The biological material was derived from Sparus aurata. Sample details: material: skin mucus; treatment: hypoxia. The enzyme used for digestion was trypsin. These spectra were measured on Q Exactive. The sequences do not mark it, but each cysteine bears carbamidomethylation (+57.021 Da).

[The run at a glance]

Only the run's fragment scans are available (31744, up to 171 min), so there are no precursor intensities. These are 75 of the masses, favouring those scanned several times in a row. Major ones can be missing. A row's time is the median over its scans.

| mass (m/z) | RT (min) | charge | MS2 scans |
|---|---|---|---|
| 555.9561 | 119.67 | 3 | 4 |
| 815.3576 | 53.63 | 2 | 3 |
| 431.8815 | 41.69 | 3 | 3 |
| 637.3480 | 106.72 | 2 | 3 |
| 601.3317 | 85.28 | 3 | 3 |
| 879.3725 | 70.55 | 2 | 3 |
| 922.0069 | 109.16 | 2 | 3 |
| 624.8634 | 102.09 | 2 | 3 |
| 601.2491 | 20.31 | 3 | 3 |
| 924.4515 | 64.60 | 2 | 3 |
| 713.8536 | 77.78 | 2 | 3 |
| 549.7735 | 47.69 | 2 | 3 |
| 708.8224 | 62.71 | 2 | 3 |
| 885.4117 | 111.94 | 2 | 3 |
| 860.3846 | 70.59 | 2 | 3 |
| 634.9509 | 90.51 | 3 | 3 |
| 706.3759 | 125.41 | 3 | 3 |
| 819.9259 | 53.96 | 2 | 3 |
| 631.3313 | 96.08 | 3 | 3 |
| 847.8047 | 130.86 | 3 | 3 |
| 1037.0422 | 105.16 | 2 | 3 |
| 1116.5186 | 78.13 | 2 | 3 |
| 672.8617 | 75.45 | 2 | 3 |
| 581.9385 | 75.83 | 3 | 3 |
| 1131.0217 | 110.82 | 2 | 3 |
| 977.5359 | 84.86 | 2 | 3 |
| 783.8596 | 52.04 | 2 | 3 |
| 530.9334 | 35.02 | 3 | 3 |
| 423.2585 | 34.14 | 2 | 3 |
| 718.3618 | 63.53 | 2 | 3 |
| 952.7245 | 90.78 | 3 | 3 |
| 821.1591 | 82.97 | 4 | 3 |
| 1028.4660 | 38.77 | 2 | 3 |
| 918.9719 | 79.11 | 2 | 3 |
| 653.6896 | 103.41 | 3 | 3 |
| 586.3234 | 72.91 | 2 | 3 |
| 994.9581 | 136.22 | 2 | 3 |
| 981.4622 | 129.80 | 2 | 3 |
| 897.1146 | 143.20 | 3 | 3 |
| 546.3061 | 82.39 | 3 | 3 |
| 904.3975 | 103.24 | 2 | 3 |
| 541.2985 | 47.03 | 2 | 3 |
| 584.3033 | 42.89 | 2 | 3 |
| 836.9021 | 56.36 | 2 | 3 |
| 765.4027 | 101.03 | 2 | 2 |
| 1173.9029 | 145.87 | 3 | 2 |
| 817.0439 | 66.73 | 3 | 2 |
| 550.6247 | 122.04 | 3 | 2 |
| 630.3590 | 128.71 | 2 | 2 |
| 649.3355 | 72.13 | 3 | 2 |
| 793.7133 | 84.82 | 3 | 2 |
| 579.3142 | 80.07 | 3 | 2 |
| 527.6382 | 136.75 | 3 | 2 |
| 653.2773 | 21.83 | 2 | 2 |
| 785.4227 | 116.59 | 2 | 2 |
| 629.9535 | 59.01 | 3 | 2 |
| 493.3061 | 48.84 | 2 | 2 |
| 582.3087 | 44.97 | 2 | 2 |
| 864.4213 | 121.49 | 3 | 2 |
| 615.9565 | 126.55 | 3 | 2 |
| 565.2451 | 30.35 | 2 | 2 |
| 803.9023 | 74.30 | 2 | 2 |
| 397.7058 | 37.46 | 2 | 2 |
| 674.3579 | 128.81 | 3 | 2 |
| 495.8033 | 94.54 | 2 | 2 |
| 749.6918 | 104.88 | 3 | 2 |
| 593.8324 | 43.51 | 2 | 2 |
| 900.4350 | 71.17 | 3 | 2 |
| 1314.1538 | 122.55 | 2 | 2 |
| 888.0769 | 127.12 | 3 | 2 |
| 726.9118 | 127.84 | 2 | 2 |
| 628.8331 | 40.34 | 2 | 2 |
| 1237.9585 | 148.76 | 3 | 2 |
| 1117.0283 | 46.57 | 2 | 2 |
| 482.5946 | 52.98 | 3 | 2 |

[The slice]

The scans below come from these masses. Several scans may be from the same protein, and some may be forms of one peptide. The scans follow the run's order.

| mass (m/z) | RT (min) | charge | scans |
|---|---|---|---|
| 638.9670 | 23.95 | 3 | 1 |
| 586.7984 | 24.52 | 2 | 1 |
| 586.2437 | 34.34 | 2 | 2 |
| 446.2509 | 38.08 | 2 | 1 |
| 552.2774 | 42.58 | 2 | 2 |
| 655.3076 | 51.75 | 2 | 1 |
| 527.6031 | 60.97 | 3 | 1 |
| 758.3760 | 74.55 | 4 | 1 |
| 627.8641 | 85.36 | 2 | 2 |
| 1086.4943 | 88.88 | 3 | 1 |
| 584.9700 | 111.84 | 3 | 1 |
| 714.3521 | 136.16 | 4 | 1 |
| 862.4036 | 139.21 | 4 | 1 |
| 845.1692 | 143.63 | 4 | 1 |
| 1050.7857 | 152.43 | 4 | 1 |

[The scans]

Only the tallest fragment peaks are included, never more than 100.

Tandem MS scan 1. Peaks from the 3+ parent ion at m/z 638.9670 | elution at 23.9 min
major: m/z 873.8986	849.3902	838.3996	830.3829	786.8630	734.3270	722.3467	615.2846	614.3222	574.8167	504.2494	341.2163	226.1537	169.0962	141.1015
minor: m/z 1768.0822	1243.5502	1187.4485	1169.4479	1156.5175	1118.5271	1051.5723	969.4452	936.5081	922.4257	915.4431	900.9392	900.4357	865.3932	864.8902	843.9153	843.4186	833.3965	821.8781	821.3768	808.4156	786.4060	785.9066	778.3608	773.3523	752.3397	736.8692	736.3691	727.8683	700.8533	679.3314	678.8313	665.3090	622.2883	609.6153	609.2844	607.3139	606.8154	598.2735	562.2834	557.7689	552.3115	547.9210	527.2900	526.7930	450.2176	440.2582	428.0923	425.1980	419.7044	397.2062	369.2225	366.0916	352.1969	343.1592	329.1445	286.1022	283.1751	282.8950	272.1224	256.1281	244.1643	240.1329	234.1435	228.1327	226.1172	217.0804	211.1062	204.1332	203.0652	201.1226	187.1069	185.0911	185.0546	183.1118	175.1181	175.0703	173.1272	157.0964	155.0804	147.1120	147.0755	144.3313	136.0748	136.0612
Call: APSSESLEQGRGPDSNQR [0.99]
Identified fragments:
* 141.1015 = a2
* 169.0962 = b2
* 175.1181 = y1
* 228.1327 = a3
* 256.1281 = b3
* 272.1224 = internal-PSS
* 343.1592 = b4
* 504.2494 = y4
* 557.7689 = y10^2
* 615.2846 = y17^3
* 622.2883 = y11^2
* 678.8313 = y12^2
* 722.3467 = y13^2
* 773.3523 = y7
* 778.3608 = y14-17^2
* 786.8630 = y14^2
* 821.3768 = y15-18^2
* 821.8781 = y15-18^2 isotope
* 830.3829 = y15^2
* 864.8902 = y16-18^2
* 865.3932 = y16-17^2
* 873.8986 = y16^2
* 922.4257 = y17^2
* 969.4452 = y9-17

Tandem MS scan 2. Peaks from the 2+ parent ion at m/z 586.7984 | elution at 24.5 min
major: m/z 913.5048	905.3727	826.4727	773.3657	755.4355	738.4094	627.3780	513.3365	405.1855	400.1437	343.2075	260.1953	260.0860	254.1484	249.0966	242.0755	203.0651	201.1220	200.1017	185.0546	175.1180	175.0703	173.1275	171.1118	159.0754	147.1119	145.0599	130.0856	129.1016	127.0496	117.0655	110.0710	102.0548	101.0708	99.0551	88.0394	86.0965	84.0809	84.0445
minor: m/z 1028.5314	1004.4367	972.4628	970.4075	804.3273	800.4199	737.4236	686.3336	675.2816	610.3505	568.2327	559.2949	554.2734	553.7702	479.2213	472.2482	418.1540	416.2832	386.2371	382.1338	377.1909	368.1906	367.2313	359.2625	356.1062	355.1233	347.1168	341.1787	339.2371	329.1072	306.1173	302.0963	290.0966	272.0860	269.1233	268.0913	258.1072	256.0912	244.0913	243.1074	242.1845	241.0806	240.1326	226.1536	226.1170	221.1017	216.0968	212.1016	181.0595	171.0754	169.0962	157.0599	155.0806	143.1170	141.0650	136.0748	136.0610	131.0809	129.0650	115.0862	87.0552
Call: GSDSAQNPGVLK [0.99]
Identified fragments:
* 84.0445 = Imm-Q-17
* 84.0809 = Imm-K-17
* 86.0965 = Imm-L/I
* 87.0552 = Imm-N
* 88.0394 = Imm-D
* 101.0708 = Imm-Q
* 117.0655 = a2
* 127.0496 = b2-18
* 129.1016 = y1-18
* 130.0856 = y1-17
* 145.0599 = b2
* 147.1119 = y1
* 242.0755 = b3-18
* 242.1845 = y2-18
* 254.1484 = internal-PGV
* 260.0860 = b3
* 260.1953 = y2
* 269.1233 = internal-NPG
* 272.0860 = internal-SDS-18
* 290.0966 = internal-SDS
* 329.1072 = b4-18
* 347.1168 = b4
* 359.2625 = y3
* 367.2313 = internal-PGVL
* 368.1906 = internal-NPGV
* 400.1437 = b5-18
* 416.2832 = y4
* 418.1540 = b5
* 513.3365 = y5
* 610.3505 = y6-17
* 627.3780 = y6
* 738.4094 = y7-17
* 755.4355 = y7
* 826.4727 = y8
* 913.5048 = y9
* 1028.5314 = y10
Likely co-fragmented peptide: VAVTEGCDPAR, charge 2, m/z 587.78; its peaks: b2 171.1118, y1 175.1180, y3 343.2075, y6 675.2816, y7 804.3273, y8 905.3727, y9 1004.4367

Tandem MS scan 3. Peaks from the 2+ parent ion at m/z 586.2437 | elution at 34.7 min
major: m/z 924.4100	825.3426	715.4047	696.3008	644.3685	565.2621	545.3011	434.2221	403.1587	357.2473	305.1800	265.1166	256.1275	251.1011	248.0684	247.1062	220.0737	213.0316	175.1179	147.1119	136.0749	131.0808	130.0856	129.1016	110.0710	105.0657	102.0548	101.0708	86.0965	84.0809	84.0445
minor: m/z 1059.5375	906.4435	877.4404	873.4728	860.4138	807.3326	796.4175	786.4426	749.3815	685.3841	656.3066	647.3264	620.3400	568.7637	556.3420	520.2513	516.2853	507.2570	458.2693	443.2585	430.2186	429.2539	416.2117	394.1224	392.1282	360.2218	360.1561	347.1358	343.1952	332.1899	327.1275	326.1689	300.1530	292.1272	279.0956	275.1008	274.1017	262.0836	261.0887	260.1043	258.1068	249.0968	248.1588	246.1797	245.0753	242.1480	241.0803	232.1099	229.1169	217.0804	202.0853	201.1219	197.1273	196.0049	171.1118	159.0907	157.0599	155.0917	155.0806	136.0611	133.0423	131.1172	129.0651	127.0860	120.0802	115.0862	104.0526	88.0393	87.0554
Call: SCVEMMEGTK [0.99]
Identified fragments:
* 84.0445 = Imm-E-18
* 84.0809 = Imm-K-17
* 102.0548 = Imm-E
* 104.0526 = Imm-M
* 129.1016 = y1-18
* 130.0856 = y1-17
* 133.0423 = Imm-C(cam)
* 147.1119 = y1
* 220.0737 = a2
* 248.0684 = b2
* 248.1588 = y2
* 305.1800 = y3
* 347.1358 = b3
* 360.1561 = internal-VEM
* 392.1282 = internal-EMM
* 416.2117 = y4-18
* 434.2221 = y4
* 565.2621 = y5
* 696.3008 = y6
* 807.3326 = y7-18
* 825.3426 = y7
* 924.4100 = y8
Likely co-fragmented peptide: EYQELM(+15.99)NVK, charge 2, m/z 585.28; its peaks: y2 246.1797, y3 360.2218, y4 507.2570, y5 620.3400, y6 749.3815, y7 877.4404

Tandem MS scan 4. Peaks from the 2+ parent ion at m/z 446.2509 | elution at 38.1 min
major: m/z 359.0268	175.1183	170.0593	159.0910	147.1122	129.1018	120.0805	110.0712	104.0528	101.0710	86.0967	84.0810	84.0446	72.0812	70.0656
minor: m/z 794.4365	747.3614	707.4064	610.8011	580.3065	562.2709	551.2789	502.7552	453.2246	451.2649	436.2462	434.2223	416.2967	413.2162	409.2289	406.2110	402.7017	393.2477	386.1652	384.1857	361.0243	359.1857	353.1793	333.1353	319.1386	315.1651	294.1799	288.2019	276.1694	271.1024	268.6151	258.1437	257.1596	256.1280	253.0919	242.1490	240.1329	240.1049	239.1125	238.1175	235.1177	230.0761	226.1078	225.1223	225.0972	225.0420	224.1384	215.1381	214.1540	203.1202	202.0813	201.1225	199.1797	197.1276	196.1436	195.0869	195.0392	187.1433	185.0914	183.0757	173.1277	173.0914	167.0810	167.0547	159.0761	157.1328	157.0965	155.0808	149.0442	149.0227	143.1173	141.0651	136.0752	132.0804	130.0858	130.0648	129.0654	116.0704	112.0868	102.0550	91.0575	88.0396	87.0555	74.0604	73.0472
Call: PSNSIVFK [0.80]
Identified fragments:
* 70.0656 = Imm-P
* 72.0812 = Imm-V
* 84.0810 = Imm-K-17
* 86.0967 = Imm-L/I
* 87.0555 = Imm-N
* 120.0805 = Imm-F
* 129.1018 = y1-18
* 130.0858 = y1-17
* 147.1122 = y1
* 157.0965 = a2
* 167.0810 = b2-18
* 185.0914 = b2
* 276.1694 = y2-18
* 294.1799 = y2
* 315.1651 = internal-NSI
* 386.1652 = b4
* 393.2477 = y3
* 580.3065 = b6-18
* 707.4064 = y6
* 794.4365 = y7

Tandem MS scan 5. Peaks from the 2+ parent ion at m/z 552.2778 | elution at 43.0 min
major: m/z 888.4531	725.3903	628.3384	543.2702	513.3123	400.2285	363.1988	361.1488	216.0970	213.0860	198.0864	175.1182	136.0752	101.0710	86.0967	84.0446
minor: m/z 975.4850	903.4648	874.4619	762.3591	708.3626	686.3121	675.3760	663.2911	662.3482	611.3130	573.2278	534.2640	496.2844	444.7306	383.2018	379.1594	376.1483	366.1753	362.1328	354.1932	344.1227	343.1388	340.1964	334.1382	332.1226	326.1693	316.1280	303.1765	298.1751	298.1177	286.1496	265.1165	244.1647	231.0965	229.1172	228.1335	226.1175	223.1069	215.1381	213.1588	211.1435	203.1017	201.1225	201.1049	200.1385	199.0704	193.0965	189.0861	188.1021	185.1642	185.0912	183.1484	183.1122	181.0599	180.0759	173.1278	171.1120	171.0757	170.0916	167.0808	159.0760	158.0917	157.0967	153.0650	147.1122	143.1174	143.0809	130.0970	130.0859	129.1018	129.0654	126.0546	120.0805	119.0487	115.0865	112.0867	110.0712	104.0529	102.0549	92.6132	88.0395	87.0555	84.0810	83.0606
Call: QSYPDLPQR [0.99]
Identified fragments:
* 84.0446 = Imm-Q-17
* 86.0967 = Imm-L/I
* 88.0395 = Imm-D
* 101.0710 = a1
* 112.0867 = Imm-R-17
* 136.0752 = Imm-Y
* 158.0917 = y1-17
* 175.1182 = y1
* 183.1484 = internal-LP-28
* 185.0912 = internal-PD-28
* 188.1021 = a2
* 198.0864 = b2-18
* 199.0704 = b2-17
* 201.1225 = internal-DL-28
* 211.1435 = internal-LP
* 213.0860 = internal-PD
* 216.0970 = b2
* 226.1175 = internal-PQ
* 229.1172 = internal-DL
* 286.1496 = y2-17
* 303.1765 = y2
* 326.1693 = internal-PDL
* 354.1932 = y6-18^2
* 361.1488 = b3-18
* 362.1328 = b3-17
* 363.1988 = y6^2
* 376.1483 = internal-YPD
* 379.1594 = b3
* 383.2018 = y3-17
* 400.2285 = y3
* 444.7306 = y7^2
* 496.2844 = y4-17
* 513.3123 = y4
* 543.2702 = precursor-18^2
* 573.2278 = b5-18
* 611.3130 = y5-17
* 628.3384 = y5
* 686.3121 = b6-18
* 708.3626 = y6-17
* 725.3903 = y6
* 888.4531 = y7
* 975.4850 = y8

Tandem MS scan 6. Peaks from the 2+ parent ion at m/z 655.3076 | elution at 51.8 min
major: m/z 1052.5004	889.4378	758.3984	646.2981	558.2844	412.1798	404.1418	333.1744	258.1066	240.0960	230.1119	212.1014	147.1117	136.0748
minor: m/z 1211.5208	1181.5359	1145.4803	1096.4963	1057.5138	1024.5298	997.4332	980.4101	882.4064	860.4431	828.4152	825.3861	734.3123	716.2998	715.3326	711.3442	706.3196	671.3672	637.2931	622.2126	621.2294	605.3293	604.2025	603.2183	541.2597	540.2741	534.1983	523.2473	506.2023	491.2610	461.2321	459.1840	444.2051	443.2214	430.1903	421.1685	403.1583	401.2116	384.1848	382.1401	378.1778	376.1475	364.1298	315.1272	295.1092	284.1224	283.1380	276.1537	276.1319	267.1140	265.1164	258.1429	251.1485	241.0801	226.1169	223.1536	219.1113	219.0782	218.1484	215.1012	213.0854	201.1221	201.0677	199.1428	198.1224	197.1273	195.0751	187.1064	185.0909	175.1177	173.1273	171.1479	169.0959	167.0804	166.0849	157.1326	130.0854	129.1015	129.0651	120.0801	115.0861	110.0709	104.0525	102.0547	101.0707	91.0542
Call: QEYMSLPQGEK [0.99]
Identified fragments:
* 101.0707 = a1
* 102.0547 = Imm-E
* 104.0525 = Imm-M
* 129.1015 = y1-18
* 130.0854 = y1-17
* 136.0748 = Imm-Y
* 147.1117 = y1
* 173.1273 = internal-SL-28
* 198.1224 = internal-PQ-28
* 201.0677 = internal-MS-18
* 201.1221 = internal-SL
* 219.0782 = internal-MS
* 226.1169 = internal-PQ
* 230.1119 = a2
* 240.0960 = b2-18
* 241.0801 = b2-17
* 258.1066 = b2
* 258.1429 = y2-18
* 267.1140 = internal-YM-28
* 276.1537 = y2
* 283.1380 = internal-PQG
* 295.1092 = internal-YM
* 315.1272 = internal-QGE
* 333.1744 = y3
* 364.1298 = internal-YMS-18
* 382.1401 = internal-YMS
* 403.1583 = b3-18
* 404.1418 = b3-17
* 412.1798 = internal-PQGE
* 421.1685 = b3
* 443.2214 = y4-18
* 444.2051 = y4-17
* 461.2321 = y4
* 534.1983 = b4-18
* 540.2741 = y5-18
* 541.2597 = y5-17
* 558.2844 = y5
* 621.2294 = b5-18
* 622.2126 = b5-17
* 646.2981 = precursor-18^2
* 671.3672 = y6
* 734.3123 = b6-18
* 758.3984 = y7
* 889.4378 = y8
* 1052.5004 = y9
* 1145.4803 = b10-18
* 1181.5359 = y10

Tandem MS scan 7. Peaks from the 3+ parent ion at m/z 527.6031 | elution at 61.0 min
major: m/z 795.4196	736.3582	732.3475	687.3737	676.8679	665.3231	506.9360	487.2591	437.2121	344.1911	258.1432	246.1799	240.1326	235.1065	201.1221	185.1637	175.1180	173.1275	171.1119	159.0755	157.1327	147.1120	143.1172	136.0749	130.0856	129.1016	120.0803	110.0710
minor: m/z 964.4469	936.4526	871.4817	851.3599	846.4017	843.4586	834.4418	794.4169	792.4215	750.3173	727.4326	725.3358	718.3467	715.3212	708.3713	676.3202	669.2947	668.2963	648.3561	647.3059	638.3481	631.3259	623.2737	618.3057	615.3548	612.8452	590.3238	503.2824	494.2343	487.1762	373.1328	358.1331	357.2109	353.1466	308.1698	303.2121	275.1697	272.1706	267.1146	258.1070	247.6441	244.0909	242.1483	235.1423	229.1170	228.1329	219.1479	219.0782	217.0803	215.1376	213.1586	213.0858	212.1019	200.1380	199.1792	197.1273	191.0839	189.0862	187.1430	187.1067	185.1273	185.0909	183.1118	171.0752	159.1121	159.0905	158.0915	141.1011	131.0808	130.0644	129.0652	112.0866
Call: GLHELDAINDQEVK [0.99]
Identified fragments:
* 110.0710 = Imm-H
* 129.1016 = y1-18
* 130.0856 = y1-17
* 143.1172 = a2
* 147.1120 = y1
* 171.1119 = b2
* 246.1799 = y2
* 308.1698 = b3
* 357.2109 = y3-18
* 358.1331 = internal-NDQ
* 373.1328 = internal-DQE
* 437.2121 = b4
* 487.1762 = internal-NDQE
* 503.2824 = y4
* 618.3057 = y5
* 647.3059 = b6-18
* 665.3231 = b6
* 715.3212 = y6-17
* 718.3467 = b7-18
* 732.3475 = y6
* 736.3582 = b7

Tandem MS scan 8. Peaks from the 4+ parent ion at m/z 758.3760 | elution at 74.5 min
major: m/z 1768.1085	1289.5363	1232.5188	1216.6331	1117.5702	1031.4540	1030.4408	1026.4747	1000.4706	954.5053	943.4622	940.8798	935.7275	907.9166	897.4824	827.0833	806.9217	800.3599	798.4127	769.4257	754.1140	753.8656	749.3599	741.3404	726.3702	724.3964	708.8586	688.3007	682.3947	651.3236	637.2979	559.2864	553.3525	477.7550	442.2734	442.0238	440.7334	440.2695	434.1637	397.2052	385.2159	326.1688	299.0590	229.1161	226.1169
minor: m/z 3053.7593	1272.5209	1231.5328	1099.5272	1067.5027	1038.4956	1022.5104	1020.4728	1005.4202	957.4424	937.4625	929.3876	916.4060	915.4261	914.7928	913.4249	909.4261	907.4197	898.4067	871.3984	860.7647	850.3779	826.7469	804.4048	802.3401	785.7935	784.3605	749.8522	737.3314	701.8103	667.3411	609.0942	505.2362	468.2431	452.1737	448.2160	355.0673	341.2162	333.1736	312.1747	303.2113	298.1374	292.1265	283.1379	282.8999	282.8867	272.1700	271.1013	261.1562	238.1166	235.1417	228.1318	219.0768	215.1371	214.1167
Call: NSSYVHGGLDSN(+0.98)GKPVEAVYGQSEIHKR as its M+1 isotope [0.85]
Identified fragments:
* 228.1318 = internal-GGL
* 229.1161 = internal-LD
* 271.1013 = b3-18
* 303.2113 = y2
* 326.1688 = internal-PVE
* 385.2159 = y6^2
* 397.2052 = internal-PVEA
* 434.1637 = b4-18
* 440.2695 = y3
* 440.7334 = y7-17^2
* 448.2160 = internal-VYGQ
* 452.1737 = b4
* 477.7550 = y8^2
* 553.3525 = y4
* 559.2864 = y9^2
* 667.3411 = y18^3
* 682.3947 = y5
* 688.3007 = b6
* 708.8586 = y12^2
* 753.8656 = precursor-17^4
* 754.1140 = precursor-17^4 isotope
* 769.4257 = y6
* 798.4127 = y14-17^2
* 802.3401 = b8
* 806.9217 = y14^2
* 827.0833 = y23^3
* 897.4824 = y7
* 898.4067 = b9-17
* 907.4197 = b18^2
* 907.9166 = b18^2 isotope
* 915.4261 = b9
* 943.4622 = y26^3
* 954.5053 = y8
* 1030.4408 = b10
* 1117.5702 = y9
* 1216.6331 = y10
* 1232.5188 = b12
* 1289.5363 = b13

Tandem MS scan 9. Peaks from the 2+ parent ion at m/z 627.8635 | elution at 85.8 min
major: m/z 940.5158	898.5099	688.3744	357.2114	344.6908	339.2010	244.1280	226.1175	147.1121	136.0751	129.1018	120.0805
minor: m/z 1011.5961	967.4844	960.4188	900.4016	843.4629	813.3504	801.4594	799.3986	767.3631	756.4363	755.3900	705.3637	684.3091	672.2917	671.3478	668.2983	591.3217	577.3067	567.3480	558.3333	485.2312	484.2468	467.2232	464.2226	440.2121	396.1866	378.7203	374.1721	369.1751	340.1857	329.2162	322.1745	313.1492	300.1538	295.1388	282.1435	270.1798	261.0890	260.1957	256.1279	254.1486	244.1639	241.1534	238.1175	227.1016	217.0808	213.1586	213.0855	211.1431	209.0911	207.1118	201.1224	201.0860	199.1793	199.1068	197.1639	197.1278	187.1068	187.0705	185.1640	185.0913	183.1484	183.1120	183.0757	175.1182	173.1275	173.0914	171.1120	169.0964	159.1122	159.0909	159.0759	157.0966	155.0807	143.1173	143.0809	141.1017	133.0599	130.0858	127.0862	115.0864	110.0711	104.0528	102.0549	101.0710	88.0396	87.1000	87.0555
Call: DKLPIPPAFTR [0.99]
Identified fragments:
* 88.0396 = a1
* 120.0805 = Imm-F
* 141.1017 = internal-PA-28
* 169.0964 = internal-PA
* 175.1182 = y1
* 183.1484 = internal-LP-28
* 211.1431 = internal-LP
* 226.1175 = b2-18
* 227.1016 = b2-17
* 244.1280 = b2
* 329.2162 = a3
* 339.2010 = b3-18
* 340.1857 = b3-17
* 344.6908 = y6^2
* 357.2114 = b3
* 567.3480 = b5
* 591.3217 = y5
* 671.3478 = y6-17
* 688.3744 = y6
* 801.4594 = y7
* 898.5099 = y8
* 1011.5961 = y9

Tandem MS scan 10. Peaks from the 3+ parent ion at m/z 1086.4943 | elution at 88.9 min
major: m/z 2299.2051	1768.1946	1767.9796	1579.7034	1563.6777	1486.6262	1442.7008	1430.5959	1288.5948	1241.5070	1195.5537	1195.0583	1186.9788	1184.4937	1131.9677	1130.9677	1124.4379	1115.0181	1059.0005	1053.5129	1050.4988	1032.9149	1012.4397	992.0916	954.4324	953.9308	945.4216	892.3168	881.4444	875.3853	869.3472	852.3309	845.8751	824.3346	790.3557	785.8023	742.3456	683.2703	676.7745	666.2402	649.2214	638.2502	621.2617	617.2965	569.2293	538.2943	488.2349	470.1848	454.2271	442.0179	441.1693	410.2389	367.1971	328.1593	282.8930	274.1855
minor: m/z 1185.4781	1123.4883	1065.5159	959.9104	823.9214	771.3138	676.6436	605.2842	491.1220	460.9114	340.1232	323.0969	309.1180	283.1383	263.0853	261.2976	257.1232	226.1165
Call: (-17.03)-QTNNQNWGSQPIAQQPLQGGDHSGNYSGYK [0.90]
Identified fragments:
* 226.1165 = internal-QP
* 257.1232 = internal-QQ
* 309.1180 = b3-18
* 328.1593 = internal-AQQ
* 340.1232 = internal-DHS
* 367.1971 = y3
* 410.2389 = internal-QPIA
* 441.1693 = b4
* 454.2271 = y4
* 538.2943 = internal-PIAQQ
* 569.2293 = b5
* 617.2965 = y5
* 621.2617 = y12^2
* 666.2402 = b6-17
* 676.7745 = y13-17^2
* 683.2703 = b6
* 790.3557 = y15^2
* 845.8751 = y16-17^2
* 852.3309 = b7-17
* 869.3472 = b7
* 875.3853 = y8
* 945.4216 = y18-17^2
* 953.9308 = y18^2
* 954.4324 = y18^2 isotope
* 1012.4397 = y9
* 1050.4988 = y20-17^2
* 1059.0005 = y20^2
* 1124.4379 = b10-17
* 1184.4937 = y11
* 1195.0583 = y23^2
* 1195.5537 = y23^2 isotope
* 1241.5070 = y12
* 1579.7034 = y15

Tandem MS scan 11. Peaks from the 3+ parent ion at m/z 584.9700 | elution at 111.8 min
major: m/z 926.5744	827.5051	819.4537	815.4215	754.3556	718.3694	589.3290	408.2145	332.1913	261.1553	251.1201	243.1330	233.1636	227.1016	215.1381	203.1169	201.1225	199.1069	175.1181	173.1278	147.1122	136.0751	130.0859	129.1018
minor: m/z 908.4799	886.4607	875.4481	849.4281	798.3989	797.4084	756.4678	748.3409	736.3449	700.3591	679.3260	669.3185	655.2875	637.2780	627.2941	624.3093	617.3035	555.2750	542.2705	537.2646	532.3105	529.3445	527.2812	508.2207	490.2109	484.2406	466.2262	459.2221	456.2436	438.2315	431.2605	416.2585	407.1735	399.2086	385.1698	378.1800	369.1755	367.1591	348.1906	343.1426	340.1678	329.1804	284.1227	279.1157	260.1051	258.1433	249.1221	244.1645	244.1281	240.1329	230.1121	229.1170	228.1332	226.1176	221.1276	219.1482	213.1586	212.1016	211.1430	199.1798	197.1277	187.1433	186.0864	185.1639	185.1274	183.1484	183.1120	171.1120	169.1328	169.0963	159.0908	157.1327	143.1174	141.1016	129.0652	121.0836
Call: FMQTFVLAPEGTVANK [0.99]
Identified fragments:
* 129.1018 = y1-18
* 130.0859 = y1-17
* 141.1016 = internal-AP-28
* 143.1174 = internal-VA-28
* 147.1122 = y1
* 157.1327 = internal-LA-28
* 169.0963 = internal-AP
* 171.1120 = internal-VA
* 173.1278 = internal-TV-28
* 183.1120 = internal-TV-18
* 185.1274 = internal-LA
* 185.1639 = internal-VL-28
* 186.0864 = internal-AN
* 199.1069 = internal-PE-28
* 201.1225 = internal-TV
* 212.1016 = internal-QT-18
* 213.1586 = internal-VL
* 221.1276 = internal-TF-28
* 227.1016 = internal-PE
* 230.1121 = internal-QT
* 244.1281 = y2-17
* 249.1221 = internal-TF
* 251.1201 = a2
* 258.1433 = y5-17^2
* 260.1051 = internal-MQ
* 261.1553 = y2
* 279.1157 = b2
* 284.1227 = internal-PEG
* 329.1804 = internal-GTVA
* 332.1913 = y3
* 348.1906 = internal-TFV
* 385.1698 = internal-PEGT
* 399.2086 = y8-18^2
* 407.1735 = b3
* 408.2145 = y8^2
* 431.2605 = y4
* 484.2406 = internal-PEGTV
* 490.2109 = b4-18
* 508.2207 = b4
* 532.3105 = y5
* 555.2750 = internal-PEGTVA
* 589.3290 = y6
* 627.2941 = a5
* 637.2780 = b5-18
* 655.2875 = b5
* 700.3591 = y7-18
* 718.3694 = y7
* 736.3449 = b6-18
* 754.3556 = b6
* 797.4084 = y8-18
* 798.3989 = y8-17
* 815.4215 = y8
* 849.4281 = b7-18
* 886.4607 = y9
Likely co-fragmented peptide: IEVANLLLQR, charge 2, m/z 584.86; its peaks: y1 175.1181, b2 243.1330, y3 416.2585, b5 527.2812, y4 529.3445, y6 756.4678, y7 827.5051, y8 926.5744

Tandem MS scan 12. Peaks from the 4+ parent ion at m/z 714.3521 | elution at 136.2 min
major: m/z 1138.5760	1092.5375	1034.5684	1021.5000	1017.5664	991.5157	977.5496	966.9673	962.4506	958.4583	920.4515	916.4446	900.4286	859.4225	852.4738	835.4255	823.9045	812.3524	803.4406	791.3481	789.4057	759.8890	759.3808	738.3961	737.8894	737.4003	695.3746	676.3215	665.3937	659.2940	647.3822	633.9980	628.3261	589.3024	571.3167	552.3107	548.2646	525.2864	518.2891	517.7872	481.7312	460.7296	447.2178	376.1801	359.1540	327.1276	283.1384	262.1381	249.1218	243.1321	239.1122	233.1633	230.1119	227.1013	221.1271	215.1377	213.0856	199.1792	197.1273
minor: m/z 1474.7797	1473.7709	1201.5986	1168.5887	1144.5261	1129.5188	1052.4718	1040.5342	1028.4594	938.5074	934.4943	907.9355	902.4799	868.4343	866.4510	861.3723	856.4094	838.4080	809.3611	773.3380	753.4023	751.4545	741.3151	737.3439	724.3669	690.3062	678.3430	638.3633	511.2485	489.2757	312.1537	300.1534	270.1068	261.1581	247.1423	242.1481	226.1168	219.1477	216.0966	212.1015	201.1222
Call: TFTTQETITNAESARDWLLQTANDK [0.99]
Identified fragments:
* 221.1271 = a2
* 249.1218 = b2
* 262.1381 = y2
* 359.1540 = y3-17
* 376.1801 = y3
* 447.2178 = y4
* 548.2646 = y5
* 659.2940 = y6-17
* 676.3215 = y6
* 690.3062 = b6-18
* 759.3808 = y13^2
* 759.8890 = y13^2 isotope
* 789.4057 = y7
* 791.3481 = b7-18
* 809.3611 = b7
* 823.9045 = y14^2
* 859.4225 = y15^2
* 902.4799 = y8
* 907.9355 = y16-17^2
* 916.4446 = y16^2
* 958.4583 = y17-17^2
* 966.9673 = y17^2

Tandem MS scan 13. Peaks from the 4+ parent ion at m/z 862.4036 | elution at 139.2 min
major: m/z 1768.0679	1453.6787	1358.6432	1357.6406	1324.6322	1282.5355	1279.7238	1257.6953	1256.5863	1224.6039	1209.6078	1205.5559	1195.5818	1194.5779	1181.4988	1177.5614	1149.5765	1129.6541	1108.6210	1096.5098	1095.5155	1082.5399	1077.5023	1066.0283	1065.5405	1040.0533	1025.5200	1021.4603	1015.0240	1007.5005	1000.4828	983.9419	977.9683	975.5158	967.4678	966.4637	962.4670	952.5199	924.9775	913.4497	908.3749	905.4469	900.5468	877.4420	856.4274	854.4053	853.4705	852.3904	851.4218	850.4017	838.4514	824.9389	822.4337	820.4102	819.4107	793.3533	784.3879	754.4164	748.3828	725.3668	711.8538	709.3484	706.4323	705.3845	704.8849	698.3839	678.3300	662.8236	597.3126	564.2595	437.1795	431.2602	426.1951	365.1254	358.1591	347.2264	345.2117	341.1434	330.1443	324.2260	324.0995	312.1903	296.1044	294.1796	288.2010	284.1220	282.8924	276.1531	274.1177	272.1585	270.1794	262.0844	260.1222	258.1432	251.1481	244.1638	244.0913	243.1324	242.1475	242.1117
Call: VPLLASEDMREDLIENEPITCIDDTSVDEK [0.90]
Identified fragments:
* 258.1432 = y2-18
* 276.1531 = y2
* 678.3300 = y6
* 793.3533 = y7
* 856.4274 = b15^2
* 908.3749 = y8
* 913.4497 = b16^2
* 977.9683 = b17^2
* 1021.4603 = y9
* 1181.4988 = y10
* 1282.5355 = y11

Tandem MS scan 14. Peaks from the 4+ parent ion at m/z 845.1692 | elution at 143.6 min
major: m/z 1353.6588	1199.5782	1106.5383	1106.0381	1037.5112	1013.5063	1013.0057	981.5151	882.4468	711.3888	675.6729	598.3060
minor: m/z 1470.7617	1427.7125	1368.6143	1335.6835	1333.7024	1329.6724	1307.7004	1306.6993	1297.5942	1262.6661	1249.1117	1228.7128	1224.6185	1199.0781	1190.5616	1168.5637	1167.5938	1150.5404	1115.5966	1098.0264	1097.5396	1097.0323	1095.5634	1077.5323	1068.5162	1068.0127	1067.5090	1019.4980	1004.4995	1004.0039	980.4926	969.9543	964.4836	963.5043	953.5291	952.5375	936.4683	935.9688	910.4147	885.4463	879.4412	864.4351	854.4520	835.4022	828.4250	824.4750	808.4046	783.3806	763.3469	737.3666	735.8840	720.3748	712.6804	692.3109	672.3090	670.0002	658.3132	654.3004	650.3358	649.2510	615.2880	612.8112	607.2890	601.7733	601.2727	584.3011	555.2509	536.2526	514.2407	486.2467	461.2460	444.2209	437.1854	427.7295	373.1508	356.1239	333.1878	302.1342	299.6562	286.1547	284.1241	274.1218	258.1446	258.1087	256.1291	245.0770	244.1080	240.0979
Call: VNYHTGPIVWGEPGTNGQHAFYQLIHQGTR [0.99]
Identified fragments:
* 244.1080 = internal-WG
* 256.1291 = internal-TGP
* 284.1241 = internal-GEP
* 286.1547 = internal-VW
* 299.6562 = y5^2
* 333.1878 = y3
* 373.1508 = internal-WGE
* 444.2209 = y4-17
* 461.2460 = y4
* 486.2467 = a4
* 514.2407 = b4
* 555.2509 = internal-PGTNGQ
* 584.3011 = b10^2
* 598.3060 = y5
* 612.8112 = b11^2
* 615.2880 = b5
* 654.3004 = b6-18
* 672.3090 = b6
* 675.6729 = y18^3
* 711.3888 = y6
* 735.8840 = y12^2
* 824.4750 = y7
* 828.4250 = y14^2
* 854.4520 = a8
* 864.4351 = b8-18
* 882.4468 = b8
* 885.4463 = y15^2
* 935.9688 = y16^2
* 936.4683 = y16^2 isotope
* 952.5375 = y8
* 963.5043 = b9-18
* 964.4836 = y17^2
* 981.5151 = b9
* 1004.0039 = y18-18^2
* 1004.4995 = y18-17^2
* 1013.0057 = y18^2
* 1013.5063 = y18^2 isotope
* 1068.5162 = b29^3
* 1077.5323 = y19^2
* 1097.0323 = y20-18^2
* 1097.5396 = y20-18^2 isotope
* 1106.0381 = y20^2
* 1106.5383 = y20^2 isotope
* 1115.5966 = y9
* 1167.5938 = b10
* 1190.5616 = y21-17^2
* 1199.0781 = y21^2
* 1199.5782 = y21^2 isotope
* 1224.6185 = b11
* 1262.6661 = y10
* 1333.7024 = y11
* 1353.6588 = b12
* 1470.7617 = y12

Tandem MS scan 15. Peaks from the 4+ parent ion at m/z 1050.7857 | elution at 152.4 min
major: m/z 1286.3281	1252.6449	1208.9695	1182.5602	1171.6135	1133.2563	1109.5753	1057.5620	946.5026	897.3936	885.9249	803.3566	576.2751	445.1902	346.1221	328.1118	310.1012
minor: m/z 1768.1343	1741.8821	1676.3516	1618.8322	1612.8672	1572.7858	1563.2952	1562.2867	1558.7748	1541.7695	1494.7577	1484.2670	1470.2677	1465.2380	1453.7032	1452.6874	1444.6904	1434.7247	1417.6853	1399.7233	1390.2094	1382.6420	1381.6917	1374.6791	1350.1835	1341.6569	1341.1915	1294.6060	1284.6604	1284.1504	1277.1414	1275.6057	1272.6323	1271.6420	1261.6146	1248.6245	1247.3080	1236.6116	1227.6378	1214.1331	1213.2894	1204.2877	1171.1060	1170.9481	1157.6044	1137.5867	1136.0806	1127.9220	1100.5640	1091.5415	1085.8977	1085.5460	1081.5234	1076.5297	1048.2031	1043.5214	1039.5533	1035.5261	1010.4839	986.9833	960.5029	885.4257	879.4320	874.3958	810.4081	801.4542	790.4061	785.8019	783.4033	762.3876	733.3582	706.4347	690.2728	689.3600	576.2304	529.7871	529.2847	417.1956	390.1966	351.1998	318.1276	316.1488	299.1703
Call: (+42.01)-SSEVMNIAALGRPFTLGMLYDAHRDELIPGLTLWDQK [0.90]
Identified fragments:
* 299.1703 = internal-NIA
* 316.1488 = internal-SEV
* 318.1276 = a3
* 328.1118 = b3-18
* 346.1221 = b3
* 390.1966 = y3
* 417.1956 = a4
* 445.1902 = b4
* 529.2847 = y9^2
* 529.7871 = y9^2 isotope
* 576.2304 = b5
* 576.2751 = y4
* 689.3600 = y5
* 690.2728 = b6
* 790.4061 = y6
* 803.3566 = b7
* 874.3958 = b8
* 946.5026 = y16^2
* 960.5029 = y8
* 1039.5533 = y9-18
* 1048.2031 = y27^3
* 1057.5620 = y9
* 1076.5297 = y18-18^2
* 1085.5460 = y18^2
* 1085.8977 = y28^3
* 1109.5753 = y29^3
* 1133.2563 = y30^3
* 1170.9481 = y31^3
* 1252.6449 = y33^3
* 1271.6420 = b12
* 1284.1504 = y22-17^2
* 1284.6604 = y22-17^2 isotope
* 1465.2380 = y25^2

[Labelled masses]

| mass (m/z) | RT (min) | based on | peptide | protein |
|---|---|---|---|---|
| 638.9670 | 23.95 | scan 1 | APSSESLEQGRGPDSNQR | apold1b |
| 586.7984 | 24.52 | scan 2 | GSDSAQNPGVLK | apold1b |
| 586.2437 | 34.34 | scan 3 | SCVEMMEGTK | B30.2/SPRY domain-containing protein (A0A671Y2X0) |
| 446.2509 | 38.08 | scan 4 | PSNSIVFK (uncertain) | GPI, if the peptide is right |
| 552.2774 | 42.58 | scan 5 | QSYPDLPQR | B30.2/SPRY domain-containing protein (A0A671Y2X0) |
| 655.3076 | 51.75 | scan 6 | QEYMSLPQGEK | Glutamine synthetase (A0A671YVC0) |
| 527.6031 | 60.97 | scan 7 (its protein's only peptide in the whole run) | GLHELDAINDQEVK | PIK3CB (rests on one peptide) |
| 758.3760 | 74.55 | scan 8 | NSSYVHGGLDSN(+0.98)GKPVEAVYGQSEIHKR as its M+1 isotope | G3BP1 |
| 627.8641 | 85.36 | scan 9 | DKLPIPPAFTR | B30.2/SPRY domain-containing protein (A0A671Y2X0) |
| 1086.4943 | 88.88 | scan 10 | (-17.03)-QTNNQNWGSQPIAQQPLQGGDHSGNYSGYK | SYNCRIP |
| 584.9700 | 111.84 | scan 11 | FMQTFVLAPEGTVANK | G3BP1 |
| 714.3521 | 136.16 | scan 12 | TFTTQETITNAESARDWLLQTANDK | GPI |
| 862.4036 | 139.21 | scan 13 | VPLLASEDMREDLIENEPITCIDDTSVDEK | PRMT5 |
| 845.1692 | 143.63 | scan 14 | VNYHTGPIVWGEPGTNGQHAFYQLIHQGTR | GPI |
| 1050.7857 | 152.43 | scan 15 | (+42.01)-SSEVMNIAALGRPFTLGMLYDAHRDELIPGLTLWDQK | B30.2/SPRY domain-containing protein (A0A671Y2X0) |

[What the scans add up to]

- Scans 1 and 2: 2 peptides of Uncharacterized LOC115589539 (apold1b, A0A671XLA9). These scans cover residues 122-139 and 174-185 of its 741 residues.
- Scans 3, 5, 9 and 15: 4 peptides of B30.2/SPRY domain-containing protein (LOC115570627, A0A671Y2X0). These scans cover residues 2-38, 375-384, 545-553 and 631-641 of its 702 residues.
- Scans 8 and 11: 2 peptides of GTPase activating protein (SH3 domain) binding protein 1 (G3BP1, A0A671US19). These scans cover residues 37-64 and 108-123 of its 497 residues.
- Scans 12 and 14: 2 peptides of Glucose-6-phosphate isomerase (GPI, A0A671TGH4). These scans cover residues 209-233 and 374-403 of its 557 residues. Scan 4 may belong here too.